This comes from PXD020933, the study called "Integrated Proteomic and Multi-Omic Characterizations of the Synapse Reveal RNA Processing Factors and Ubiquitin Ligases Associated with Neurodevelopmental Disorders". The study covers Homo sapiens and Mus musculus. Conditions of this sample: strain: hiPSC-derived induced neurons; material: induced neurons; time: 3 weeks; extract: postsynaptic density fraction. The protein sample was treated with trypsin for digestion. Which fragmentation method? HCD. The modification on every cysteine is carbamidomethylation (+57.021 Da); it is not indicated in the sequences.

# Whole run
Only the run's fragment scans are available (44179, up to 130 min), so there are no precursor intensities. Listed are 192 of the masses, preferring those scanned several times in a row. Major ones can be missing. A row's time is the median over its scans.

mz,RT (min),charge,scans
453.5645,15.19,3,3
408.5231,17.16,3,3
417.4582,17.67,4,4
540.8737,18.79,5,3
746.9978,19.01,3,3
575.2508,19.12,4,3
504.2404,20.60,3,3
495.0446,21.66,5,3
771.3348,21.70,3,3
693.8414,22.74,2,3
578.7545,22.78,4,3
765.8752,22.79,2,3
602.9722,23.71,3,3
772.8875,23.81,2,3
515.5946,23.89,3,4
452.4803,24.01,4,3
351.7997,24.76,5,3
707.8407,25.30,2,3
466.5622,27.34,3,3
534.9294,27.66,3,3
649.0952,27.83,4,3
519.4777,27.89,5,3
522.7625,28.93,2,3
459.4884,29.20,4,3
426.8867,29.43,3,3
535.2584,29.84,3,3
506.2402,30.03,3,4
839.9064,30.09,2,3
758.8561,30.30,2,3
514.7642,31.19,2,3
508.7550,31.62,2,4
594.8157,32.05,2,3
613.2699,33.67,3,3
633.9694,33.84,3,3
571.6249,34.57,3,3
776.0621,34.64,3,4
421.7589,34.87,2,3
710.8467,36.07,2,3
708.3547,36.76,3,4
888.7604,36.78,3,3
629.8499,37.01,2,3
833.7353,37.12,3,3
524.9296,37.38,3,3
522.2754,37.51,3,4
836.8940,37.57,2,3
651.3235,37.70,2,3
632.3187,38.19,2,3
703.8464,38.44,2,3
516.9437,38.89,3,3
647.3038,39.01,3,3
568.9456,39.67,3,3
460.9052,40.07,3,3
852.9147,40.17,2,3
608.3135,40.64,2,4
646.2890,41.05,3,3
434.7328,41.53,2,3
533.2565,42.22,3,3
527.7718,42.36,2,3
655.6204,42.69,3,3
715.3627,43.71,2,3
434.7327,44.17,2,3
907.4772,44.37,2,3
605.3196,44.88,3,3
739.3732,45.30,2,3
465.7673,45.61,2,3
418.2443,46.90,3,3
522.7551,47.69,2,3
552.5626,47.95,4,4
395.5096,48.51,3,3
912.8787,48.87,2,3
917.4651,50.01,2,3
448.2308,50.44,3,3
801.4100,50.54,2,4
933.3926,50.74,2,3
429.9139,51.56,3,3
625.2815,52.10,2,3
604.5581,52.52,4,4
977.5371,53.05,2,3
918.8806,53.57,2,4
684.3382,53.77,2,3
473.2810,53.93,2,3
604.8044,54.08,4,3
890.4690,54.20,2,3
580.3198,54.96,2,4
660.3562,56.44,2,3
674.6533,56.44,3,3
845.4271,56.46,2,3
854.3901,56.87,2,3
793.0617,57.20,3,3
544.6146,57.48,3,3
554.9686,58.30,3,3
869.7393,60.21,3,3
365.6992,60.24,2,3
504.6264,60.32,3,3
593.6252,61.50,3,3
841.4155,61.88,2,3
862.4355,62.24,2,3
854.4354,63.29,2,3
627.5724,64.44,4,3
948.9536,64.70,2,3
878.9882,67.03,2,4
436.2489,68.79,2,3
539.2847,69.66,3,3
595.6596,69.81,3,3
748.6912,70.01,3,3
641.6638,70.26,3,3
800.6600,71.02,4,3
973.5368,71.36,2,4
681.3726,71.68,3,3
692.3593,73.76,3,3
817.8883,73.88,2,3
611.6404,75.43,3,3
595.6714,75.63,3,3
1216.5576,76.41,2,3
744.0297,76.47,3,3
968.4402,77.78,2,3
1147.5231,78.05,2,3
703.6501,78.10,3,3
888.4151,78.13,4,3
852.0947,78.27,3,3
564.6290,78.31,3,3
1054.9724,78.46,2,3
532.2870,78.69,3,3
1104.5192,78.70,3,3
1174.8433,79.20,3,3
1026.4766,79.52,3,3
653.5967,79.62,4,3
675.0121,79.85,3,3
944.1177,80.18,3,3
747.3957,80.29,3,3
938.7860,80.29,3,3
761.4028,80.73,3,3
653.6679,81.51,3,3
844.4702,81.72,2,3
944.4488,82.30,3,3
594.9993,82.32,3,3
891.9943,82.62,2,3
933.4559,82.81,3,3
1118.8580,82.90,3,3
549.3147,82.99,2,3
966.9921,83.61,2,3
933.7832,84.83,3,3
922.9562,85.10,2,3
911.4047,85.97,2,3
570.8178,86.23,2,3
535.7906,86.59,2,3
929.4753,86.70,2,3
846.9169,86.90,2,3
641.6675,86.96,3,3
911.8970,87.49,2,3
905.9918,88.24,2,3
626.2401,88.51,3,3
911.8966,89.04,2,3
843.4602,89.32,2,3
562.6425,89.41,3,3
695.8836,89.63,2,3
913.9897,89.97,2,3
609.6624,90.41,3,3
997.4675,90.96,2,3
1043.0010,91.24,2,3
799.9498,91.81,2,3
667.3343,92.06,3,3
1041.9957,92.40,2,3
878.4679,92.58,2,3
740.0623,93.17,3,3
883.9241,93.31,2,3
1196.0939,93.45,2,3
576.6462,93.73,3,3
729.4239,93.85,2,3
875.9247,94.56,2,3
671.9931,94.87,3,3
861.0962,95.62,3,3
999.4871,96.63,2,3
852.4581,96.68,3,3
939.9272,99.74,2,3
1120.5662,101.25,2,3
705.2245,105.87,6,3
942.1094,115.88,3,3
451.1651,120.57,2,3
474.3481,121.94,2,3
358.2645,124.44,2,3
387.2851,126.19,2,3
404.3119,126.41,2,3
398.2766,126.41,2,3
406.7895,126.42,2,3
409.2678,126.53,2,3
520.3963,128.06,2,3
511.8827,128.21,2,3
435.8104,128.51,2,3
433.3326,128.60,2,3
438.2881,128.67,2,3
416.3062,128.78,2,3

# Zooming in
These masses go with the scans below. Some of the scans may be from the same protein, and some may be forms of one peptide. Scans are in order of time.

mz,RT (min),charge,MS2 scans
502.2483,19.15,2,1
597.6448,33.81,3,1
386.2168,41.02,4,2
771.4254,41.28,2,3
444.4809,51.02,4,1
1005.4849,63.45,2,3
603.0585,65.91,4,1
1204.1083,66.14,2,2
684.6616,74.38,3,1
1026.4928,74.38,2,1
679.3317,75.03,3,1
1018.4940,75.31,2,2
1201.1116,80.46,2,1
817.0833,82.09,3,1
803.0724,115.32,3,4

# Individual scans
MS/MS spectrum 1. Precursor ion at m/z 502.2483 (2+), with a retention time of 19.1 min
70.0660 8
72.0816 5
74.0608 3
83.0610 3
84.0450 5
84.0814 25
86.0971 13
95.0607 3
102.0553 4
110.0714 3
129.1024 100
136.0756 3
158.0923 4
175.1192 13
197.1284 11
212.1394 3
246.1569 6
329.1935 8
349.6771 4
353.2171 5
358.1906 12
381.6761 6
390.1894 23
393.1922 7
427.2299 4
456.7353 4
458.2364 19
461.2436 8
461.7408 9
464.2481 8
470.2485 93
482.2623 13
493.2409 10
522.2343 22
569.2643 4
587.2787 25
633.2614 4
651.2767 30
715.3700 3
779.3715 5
Best match: (-17.03)-QLKEEM(+15.99)AR
Estimated confidence: confident
Protein: Peripherin (PRPH, P41219)
Annotated peaks: 470.2485: p-CH4SO 2+ | 651.2767: y5 | 587.2787: y5-CH4SO | 84.0814: imm. K-NH3 | 390.1894: y6 2+ | 522.2343: y4 | 458.2364: y4-CH4SO | 482.2623: b4 | 86.0971: imm. L/I | 175.1192: y1 | 358.1906: y6-CH4SO 2+ | 197.1284: a2 | 493.2409: p-H2O 2+ | 464.2481: b4-H2O | 329.1935: y3-CH4SO | 393.1922: y3 | 246.1569: y2 | 381.6761: y6-NH3 2+ | 779.3715: y6 | 84.0450: a1 | 353.2171: b3 | 158.0923: y1-NH3 | 633.2614: y5-H2O | 102.0553: imm. E | 715.3700: y6-CH4SO

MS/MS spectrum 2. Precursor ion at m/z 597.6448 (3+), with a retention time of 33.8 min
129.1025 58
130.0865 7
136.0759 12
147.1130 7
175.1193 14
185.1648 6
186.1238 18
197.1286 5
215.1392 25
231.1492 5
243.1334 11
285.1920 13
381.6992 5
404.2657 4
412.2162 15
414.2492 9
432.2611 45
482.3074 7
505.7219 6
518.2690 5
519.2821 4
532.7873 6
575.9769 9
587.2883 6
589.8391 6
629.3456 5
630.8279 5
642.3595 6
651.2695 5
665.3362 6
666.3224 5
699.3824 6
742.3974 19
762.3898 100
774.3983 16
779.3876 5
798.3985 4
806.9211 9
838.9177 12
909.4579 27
Best match: LEEELRQLKEEM(+15.99)AR with an M+1 precursor
Estimated confidence: likely
Protein: Peripherin (PRPH, P41219), if the peptide is right
Annotated peaks: 215.1392: a2 | 742.3974: y12-CH4SO 2+ | 774.3983: y12 2+ | 175.1193: y1 | 838.9177: y13 2+ | 243.1334: b2 | 806.9211: y13-CH4SO 2+ | 575.9769: p-CH4SO 3+ | 651.2695: y5

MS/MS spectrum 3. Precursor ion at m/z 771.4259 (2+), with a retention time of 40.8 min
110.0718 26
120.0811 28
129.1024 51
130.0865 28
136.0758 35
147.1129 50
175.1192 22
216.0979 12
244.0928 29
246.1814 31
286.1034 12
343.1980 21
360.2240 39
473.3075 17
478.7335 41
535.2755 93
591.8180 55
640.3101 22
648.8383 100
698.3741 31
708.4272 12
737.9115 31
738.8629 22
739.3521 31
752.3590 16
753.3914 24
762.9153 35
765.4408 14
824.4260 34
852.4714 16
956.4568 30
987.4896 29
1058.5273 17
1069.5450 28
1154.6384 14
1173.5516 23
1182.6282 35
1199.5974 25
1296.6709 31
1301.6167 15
Best match: HLREYQELLNVK
Estimated confidence: probable
Protein: Peripherin (PRPH, P41219)
Annotated peaks: 648.8383: b10 2+ | 535.2755: b8 2+ | 591.8180: b9 2+ | 129.1024: y1-H2O | 147.1129: y1 | 478.7335: b7 2+ | 360.2240: y3 | 136.0758: imm. Y | 1182.6282: b9 | 762.9153: p-NH3 2+ | 698.3741: b11 2+ | 1296.6709: b10 | 246.1814: y2 | 956.4568: b7 | 1069.5450: b8 | 130.0865: y1-NH3 | 110.0718: imm. H | 343.1980: y3-NH3 | 473.3075: y4 | 1154.6384: a9

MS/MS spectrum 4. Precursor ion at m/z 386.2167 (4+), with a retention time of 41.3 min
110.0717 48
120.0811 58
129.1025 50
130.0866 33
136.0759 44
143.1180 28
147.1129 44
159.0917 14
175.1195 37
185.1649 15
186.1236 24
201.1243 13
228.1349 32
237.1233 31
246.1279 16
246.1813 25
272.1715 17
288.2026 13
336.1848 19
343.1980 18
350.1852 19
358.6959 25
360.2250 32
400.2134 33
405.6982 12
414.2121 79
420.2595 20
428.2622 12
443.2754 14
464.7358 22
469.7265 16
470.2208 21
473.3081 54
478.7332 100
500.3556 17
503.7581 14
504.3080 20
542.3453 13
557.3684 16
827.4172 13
The same neutral mass as scan 3, in a different charge state. Recurring here: scan 3's b7 2+, y1, y2, y3 and y4.
Best match: HLREYQELLNVK
Estimated confidence: confident
Protein: Peripherin (PRPH, P41219)
Annotated peaks: 478.7332: b7 2+ | 414.2121: b6 2+ | 473.3081: y4 | 129.1025: y1-H2O | 110.0717: imm. H | 136.0759: imm. Y | 147.1129: y1 | 130.0866: y1-NH3 | 228.1349: int(LN) | 360.2250: y3 | 246.1813: y2 | 470.2208: b7-NH3 2+ | 350.1852: b5 2+ | 343.1980: y3-NH3 | 469.7265: b7-H2O 2+ | 827.4172: b6 | 405.6982: b6-NH3 2+

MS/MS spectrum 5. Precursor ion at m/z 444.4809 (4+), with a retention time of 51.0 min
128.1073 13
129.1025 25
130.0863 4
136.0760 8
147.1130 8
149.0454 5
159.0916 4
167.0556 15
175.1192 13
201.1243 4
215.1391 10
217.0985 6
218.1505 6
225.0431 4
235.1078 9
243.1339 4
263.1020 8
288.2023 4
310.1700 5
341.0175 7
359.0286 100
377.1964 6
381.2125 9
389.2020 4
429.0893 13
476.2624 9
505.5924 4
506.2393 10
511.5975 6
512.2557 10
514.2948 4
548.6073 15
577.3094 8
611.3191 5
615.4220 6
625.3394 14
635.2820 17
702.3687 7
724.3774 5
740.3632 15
Best match: LEEELRQ(+0.98)LKEEMAR
Estimated confidence: likely
Protein: Peripherin (PRPH, P41219), if the peptide is right
Annotated peaks: 635.2820: y5 | 175.1192: y1 | 506.2393: y4 | 215.1391: a2 | 702.3687: y11 2+ | 377.1964: y3 | 511.5975: y12 3+ | 243.1339: b2

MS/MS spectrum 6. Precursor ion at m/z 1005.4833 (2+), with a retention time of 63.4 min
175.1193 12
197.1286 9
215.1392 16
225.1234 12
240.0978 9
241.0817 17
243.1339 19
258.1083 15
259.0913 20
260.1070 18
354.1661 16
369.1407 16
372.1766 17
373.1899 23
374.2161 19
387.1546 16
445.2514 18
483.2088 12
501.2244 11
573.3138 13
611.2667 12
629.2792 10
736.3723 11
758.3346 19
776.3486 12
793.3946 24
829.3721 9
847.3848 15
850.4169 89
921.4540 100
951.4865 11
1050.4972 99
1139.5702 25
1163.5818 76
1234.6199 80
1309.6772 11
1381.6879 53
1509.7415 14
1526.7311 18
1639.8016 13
Best match: ELEEQFALEAGGYQAGAAR
Estimated confidence: confident
Protein: Peripherin (PRPH, P41219)
Annotated peaks: 921.4540: y10 | 1050.4972: y11 | 850.4169: y9 | 1234.6199: y13 | 1163.5818: y12 | 1381.6879: y14 | 793.3946: y8 | 259.0913: int(EE) | 758.3346: b6-H2O | 374.2161: y4 | 243.1339: b2 | 445.2514: y5 | 372.1766: b3 | 241.0817: int(EE-H2O) | 215.1392: a2 | 369.1407: int(EEQ-H2O) | 354.1661: b3-H2O | 387.1546: int(EEQ) | 258.1083: int(EQ) | 847.3848: b7 | 1509.7415: y15 | 573.3138: y6 | 175.1193: y1 | 225.1234: b2-H2O | 483.2088: b4-H2O | 776.3486: b6 | 611.2667: b5-H2O | 501.2244: b4 | 736.3723: y7 | 629.2792: b5 | 829.3721: b7-H2O | 240.0978: int(EQ-H2O)

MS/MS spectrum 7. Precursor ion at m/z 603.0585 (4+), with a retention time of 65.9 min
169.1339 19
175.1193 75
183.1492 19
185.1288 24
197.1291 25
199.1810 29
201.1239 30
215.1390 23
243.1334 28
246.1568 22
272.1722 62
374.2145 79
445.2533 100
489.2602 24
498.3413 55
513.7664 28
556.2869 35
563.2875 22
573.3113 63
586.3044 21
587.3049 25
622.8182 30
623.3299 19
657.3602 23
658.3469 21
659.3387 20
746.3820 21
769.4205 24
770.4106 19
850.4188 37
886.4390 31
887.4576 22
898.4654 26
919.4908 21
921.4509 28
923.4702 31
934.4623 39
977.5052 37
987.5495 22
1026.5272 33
Best match: QLRELEEQFALEAGGYQAGAAR with an M+2 precursor
Estimated confidence: confident
Protein: Peripherin (PRPH, P41219)
Annotated peaks: 445.2533: y5 | 374.2145: y4 | 175.1193: y1 | 573.3113: y6 | 850.4188: y9 | 556.2869: y6-NH3 | 1026.5272: b8 | 622.8182: b10 2+ | 243.1334: int(EL) | 513.7664: b8 2+ | 921.4509: y10 | 898.4654: b7 | 587.3049: b9 2+ | 769.4205: b6 | 185.1288: int(AL) | 215.1390: int(EL-CO) | 246.1568: y2

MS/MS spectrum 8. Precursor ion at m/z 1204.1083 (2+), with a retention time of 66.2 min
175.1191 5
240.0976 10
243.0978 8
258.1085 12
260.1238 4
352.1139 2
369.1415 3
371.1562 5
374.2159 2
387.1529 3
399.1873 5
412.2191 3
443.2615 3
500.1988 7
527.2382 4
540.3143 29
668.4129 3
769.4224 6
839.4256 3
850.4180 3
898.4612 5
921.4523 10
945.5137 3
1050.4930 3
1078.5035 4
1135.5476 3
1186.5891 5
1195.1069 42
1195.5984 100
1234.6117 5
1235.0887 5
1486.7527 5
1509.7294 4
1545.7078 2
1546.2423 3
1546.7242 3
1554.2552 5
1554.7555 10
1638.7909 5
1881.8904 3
Against scan 6, the neutral mass is about 397.25 Da heavier. Shared peaks include that scan's y1, y4, y9, y10, y11, y13 and y15. Shifted by that mass: that scan's b3 to 769.4224 (b6 here), b4 to 898.4612 (b7 here).
Best match: QLRELEEQFALEAGGYQAGAAR
Estimated confidence: probable
Protein: Peripherin (PRPH, P41219)
Annotated peaks: 1195.5984: p-NH3 2+ | 1195.1069: p-H2O 2+ | 258.1085: int(EQ) | 240.0976: int(EQ-H2O) | 921.4523: y10 | 769.4224: b6 | 1638.7909: y16 | 175.1191: y1 | 1234.6117: y13 | 898.4612: b7 | 1486.7527: b12 | 1509.7294: y15 | 850.4180: y9 | 369.1415: int(EEQ-H2O) | 1050.4930: y11 | 387.1529: int(EEQ) | 374.2159: y4

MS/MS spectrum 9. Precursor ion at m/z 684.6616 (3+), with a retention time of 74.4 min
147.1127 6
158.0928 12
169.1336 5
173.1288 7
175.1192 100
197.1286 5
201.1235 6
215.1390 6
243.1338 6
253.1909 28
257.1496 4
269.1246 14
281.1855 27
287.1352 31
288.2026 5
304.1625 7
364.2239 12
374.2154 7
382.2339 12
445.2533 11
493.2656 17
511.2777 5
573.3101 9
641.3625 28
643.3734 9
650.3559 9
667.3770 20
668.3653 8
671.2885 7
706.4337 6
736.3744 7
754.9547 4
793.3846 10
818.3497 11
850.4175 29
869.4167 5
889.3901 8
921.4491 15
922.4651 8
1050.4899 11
Against scan 6, the neutral mass is about 42.01 Da heavier. Recurring here: that scan's y4, y5, y6, y7, y8, y9, y10 and y11. Moved by the same mass: that scan's b5 to 671.2885, b6 to 818.3497, b7 to 889.3901.
Best match: (+42.01)-ELEEQFALEAGGYQAGAAR
Estimated confidence: possible
Protein: Peripherin (PRPH, P41219), if the peptide is right
Annotated peaks: 175.1192: y1 | 850.4175: y9 | 921.4491: y10 | 158.0928: y1-NH3 | 1050.4899: y11 | 818.3497: b6 | 445.2533: y5 | 793.3846: y8 | 573.3101: y6 | 889.3901: b7 | 374.2154: y4 | 671.2885: b5 | 736.3744: y7 | 243.1338: int(LE) | 215.1390: int(LE-CO) | 257.1496: a2

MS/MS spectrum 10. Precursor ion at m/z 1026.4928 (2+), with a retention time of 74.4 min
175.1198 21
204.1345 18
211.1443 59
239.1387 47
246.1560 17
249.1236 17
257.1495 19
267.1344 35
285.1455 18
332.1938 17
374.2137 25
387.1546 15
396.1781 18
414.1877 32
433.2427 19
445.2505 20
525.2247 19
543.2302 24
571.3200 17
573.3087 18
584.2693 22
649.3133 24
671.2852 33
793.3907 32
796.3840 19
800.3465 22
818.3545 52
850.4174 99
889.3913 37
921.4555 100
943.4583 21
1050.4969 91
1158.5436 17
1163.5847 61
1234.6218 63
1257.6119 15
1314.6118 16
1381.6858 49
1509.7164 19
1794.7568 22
Against scan 6, this peptide measures about 42.02 Da heavier. Recurring here: scan 6's y6, y8, y9, y10, y11, y12, y13 and y14. Shifted by that mass: scan 6's b2 to 285.1455, b3 to 414.1877, b4 to 543.2302, b5 to 671.2852, b6 to 818.3545.
Best match: (+42.01)-ELEEQFALEAGGYQAGAAR
Estimated confidence: probable
Protein: Peripherin (PRPH, P41219)
Annotated peaks: 921.4555: y10 | 850.4174: y9 | 1050.4969: y11 | 1234.6218: y13 | 1163.5847: y12 | 818.3545: b6 | 1381.6858: y14 | 889.3913: b7 | 267.1344: b2-H2O | 671.2852: b5 | 414.1877: b3 | 793.3907: y8 | 374.2137: y4 | 543.2302: b4 | 800.3465: b6-H2O | 175.1198: y1 | 445.2505: y5 | 257.1495: a2 | 525.2247: b4-H2O | 396.1781: b3-H2O | 573.3087: y6 | 285.1455: b2 | 246.1560: y2

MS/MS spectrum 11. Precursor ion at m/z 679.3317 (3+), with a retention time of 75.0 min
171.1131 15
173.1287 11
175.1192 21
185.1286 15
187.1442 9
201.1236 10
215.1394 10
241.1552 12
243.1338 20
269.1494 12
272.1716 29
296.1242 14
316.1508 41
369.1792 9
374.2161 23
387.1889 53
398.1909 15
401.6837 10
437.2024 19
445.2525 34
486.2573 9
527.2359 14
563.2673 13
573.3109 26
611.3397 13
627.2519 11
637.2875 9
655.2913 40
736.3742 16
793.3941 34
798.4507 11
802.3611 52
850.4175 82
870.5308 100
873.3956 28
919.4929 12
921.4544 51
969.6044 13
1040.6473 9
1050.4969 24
Relative to scan 6, the neutral mass is about 26.02 Da heavier. The peaks in common include scan 6's y4, y5, y6, y7, y8, y9, y10 and y11. Shifted by that mass: that scan's b2 to 269.1494, b3 to 398.1909, b4 to 527.2359, b5 to 655.2913, b6 to 802.3611.
Best match: (+26.02)-ELEEQFALEAGGYQAGAAR
Estimated confidence: probable
Protein: Peripherin (PRPH, P41219)
Annotated peaks: 850.4175: y9 | 802.3611: b6 | 921.4544: y10 | 655.2913: b5 | 793.3941: y8 | 445.2525: y5 | 873.3956: b7 | 573.3109: y6 | 1050.4969: y11 | 374.2161: y4 | 175.1192: y1 | 243.1338: int(LE) | 736.3742: y7 | 185.1286: int(AL) | 398.1909: b3 | 527.2359: b4 | 241.1552: a2 | 269.1494: b2 | 215.1394: int(LE-CO) | 637.2875: b5-H2O

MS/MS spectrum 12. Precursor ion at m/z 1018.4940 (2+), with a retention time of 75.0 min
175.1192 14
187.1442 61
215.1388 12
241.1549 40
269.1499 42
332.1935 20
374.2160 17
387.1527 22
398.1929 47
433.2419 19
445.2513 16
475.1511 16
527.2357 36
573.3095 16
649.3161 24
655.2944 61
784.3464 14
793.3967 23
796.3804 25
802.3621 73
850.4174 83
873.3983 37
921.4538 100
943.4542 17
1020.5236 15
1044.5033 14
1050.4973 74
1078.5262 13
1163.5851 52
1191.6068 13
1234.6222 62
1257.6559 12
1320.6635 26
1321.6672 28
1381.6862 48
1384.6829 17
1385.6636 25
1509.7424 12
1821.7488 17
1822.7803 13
Same neutral mass as scan 11, in a different charge state and at about the same time. Shared peaks include scan 11's y1, y4, y5, y6, y8, y9, y10 and y11.
Best match: (+26.02)-ELEEQFALEAGGYQAGAAR
Estimated confidence: probable
Protein: Peripherin (PRPH, P41219)
Annotated peaks: 921.4538: y10 | 850.4174: y9 | 1050.4973: y11 | 802.3621: b6 | 1234.6222: y13 | 655.2944: b5 | 1163.5851: y12 | 1381.6862: y14 | 398.1929: b3 | 269.1499: b2 | 241.1549: a2 | 873.3983: b7 | 527.2357: b4 | 793.3967: y8 | 387.1527: int(EEQ) | 374.2160: y4 | 445.2513: y5 | 573.3095: y6 | 784.3464: b6-H2O | 175.1192: y1 | 1509.7424: y15

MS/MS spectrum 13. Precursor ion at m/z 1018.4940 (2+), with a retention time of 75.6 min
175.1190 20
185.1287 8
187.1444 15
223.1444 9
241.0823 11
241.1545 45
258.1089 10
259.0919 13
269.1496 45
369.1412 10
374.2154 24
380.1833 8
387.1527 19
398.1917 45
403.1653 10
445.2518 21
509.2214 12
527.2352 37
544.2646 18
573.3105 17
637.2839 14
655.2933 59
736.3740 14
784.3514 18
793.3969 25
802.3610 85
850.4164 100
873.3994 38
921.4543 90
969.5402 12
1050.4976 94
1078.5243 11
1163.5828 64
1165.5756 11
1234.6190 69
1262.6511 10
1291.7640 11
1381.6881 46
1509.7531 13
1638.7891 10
Same precursor as scan 12. Recurring here: that scan's y8, y9, y10, y11, y12, y13, y14 and y15.
Best match: (+26.02)-ELEEQFALEAGGYQAGAAR
Estimated confidence: probable
Protein: Peripherin (PRPH, P41219)
Annotated peaks: 850.4164: y9 | 1050.4976: y11 | 921.4543: y10 | 802.3610: b6 | 1234.6190: y13 | 1163.5828: y12 | 655.2933: b5 | 1381.6881: y14 | 398.1917: b3 | 269.1496: b2 | 241.1545: a2 | 873.3994: b7 | 527.2352: b4 | 793.3969: y8 | 374.2154: y4 | 445.2518: y5 | 175.1190: y1 | 387.1527: int(EEQ) | 784.3514: b6-H2O | 573.3105: y6 | 637.2839: b5-H2O | 736.3740: y7 | 259.0919: int(EE) | 1509.7531: y15 | 509.2214: b4-H2O | 241.0823: int(EE-H2O) | 369.1412: int(EEQ-H2O) | 1638.7891: y16 | 258.1089: int(EQ) | 185.1287: int(AL) | 380.1833: b3-H2O

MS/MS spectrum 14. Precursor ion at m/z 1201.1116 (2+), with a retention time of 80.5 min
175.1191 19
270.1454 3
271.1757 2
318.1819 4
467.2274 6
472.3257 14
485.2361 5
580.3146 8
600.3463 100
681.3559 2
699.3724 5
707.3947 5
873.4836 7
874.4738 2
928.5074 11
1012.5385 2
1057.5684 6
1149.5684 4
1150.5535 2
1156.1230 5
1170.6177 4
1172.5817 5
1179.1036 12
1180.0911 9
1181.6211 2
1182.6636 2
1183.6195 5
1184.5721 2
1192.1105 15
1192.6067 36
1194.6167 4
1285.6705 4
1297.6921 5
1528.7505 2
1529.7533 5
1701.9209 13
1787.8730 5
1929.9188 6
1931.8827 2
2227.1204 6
Best match: (+27.99)-QIQSLTCEVDGLRGTNEALLR
Estimated confidence: unlikely
Protein: Peripherin (PRPH, P41219), if the peptide is right
Annotated peaks: 600.3463: y11 2+ | 1192.6067: p-NH3 2+ | 175.1191: y1 | 1192.1105: p-H2O 2+ | 472.3257: y4 | 580.3146: b5-H2O | 873.4836: y8 | 2227.1204: b20 | 467.2274: b4-H2O | 1929.9188: b17 | 707.3947: y13 2+ | 699.3724: b6 | 1297.6921: y12-NH3 | 485.2361: b4 | 270.1454: b2 | 1528.7505: b13 | 271.1757: y2-NH3 | 1182.6636: y11-NH3 | 681.3559: b6-H2O

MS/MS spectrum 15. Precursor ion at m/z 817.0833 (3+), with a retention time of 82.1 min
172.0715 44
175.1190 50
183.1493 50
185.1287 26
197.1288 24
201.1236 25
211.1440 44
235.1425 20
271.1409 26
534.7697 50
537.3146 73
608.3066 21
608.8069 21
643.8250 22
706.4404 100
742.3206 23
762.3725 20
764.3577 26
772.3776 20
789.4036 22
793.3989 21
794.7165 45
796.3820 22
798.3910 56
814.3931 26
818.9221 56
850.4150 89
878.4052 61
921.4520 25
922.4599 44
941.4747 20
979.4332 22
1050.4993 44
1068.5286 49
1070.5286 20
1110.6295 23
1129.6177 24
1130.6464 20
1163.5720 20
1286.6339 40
Best match: unknown

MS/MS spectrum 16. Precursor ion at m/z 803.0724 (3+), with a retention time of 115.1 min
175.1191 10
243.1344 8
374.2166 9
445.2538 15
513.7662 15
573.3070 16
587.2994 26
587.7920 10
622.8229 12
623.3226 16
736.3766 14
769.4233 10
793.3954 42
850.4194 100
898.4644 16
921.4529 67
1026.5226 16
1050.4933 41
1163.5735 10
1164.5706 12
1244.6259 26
The same neutral mass as scan 8, in a different charge state, but 49 min later. The peaks in common include scan 8's b6, b7, y1, y4, y9, y10 and y11.
Best match: QLRELEEQFALEAGGYQAGAAR
Estimated confidence: confident
Protein: Peripherin (PRPH, P41219)
Annotated peaks: 850.4194: y9 | 921.4529: y10 | 793.3954: y8 | 1050.4933: y11 | 587.2994: b9 2+ | 1244.6259: b10 | 623.3226: b10 2+ iso1 | 573.3070: y6 | 1026.5226: b8 | 898.4644: b7 | 513.7662: b8 2+ | 445.2538: y5 | 736.3766: y7 | 1164.5706: y12 iso1 | 622.8229: b10 2+ | 769.4233: b6 | 175.1191: y1 | 1163.5735: y12 | 374.2166: y4 | 243.1344: int(EL)

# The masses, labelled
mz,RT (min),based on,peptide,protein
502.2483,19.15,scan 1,(-17.03)-QLKEEM(+15.99)AR,PRPH
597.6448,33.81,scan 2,LEEELRQLKEEM(+15.99)AR with an M+1 precursor (uncertain),"PRPH, if the peptide is right"
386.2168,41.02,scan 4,HLREYQELLNVK,PRPH
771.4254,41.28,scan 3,HLREYQELLNVK,PRPH
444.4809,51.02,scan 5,LEEELRQ(+0.98)LKEEMAR (uncertain),"PRPH, if the peptide is right"
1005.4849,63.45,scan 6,ELEEQFALEAGGYQAGAAR,PRPH
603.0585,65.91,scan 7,QLRELEEQFALEAGGYQAGAAR with an M+2 precursor,PRPH
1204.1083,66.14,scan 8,QLRELEEQFALEAGGYQAGAAR,PRPH
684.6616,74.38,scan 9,(+42.01)-ELEEQFALEAGGYQAGAAR (uncertain),"PRPH, if the peptide is right"
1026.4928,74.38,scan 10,(+42.01)-ELEEQFALEAGGYQAGAAR,PRPH
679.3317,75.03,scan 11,(+26.02)-ELEEQFALEAGGYQAGAAR,PRPH
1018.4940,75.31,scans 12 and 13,(+26.02)-ELEEQFALEAGGYQAGAAR,PRPH
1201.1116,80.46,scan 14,(+27.99)-QIQSLTCEVDGLRGTNEALLR (only a guess),"PRPH, if the peptide is right"
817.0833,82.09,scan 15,unknown,-
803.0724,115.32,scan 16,QLRELEEQFALEAGGYQAGAAR,PRPH

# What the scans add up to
- Scans 1, 3, 4, 6, 7, 8, 10, 11, 12, 13 and 16: 4 peptides of Peripherin (PRPH, P41219). These scans cover residues 339-360 and 367-386 of its 470 residues. Scans 2, 5, 9 and 14 may belong here too.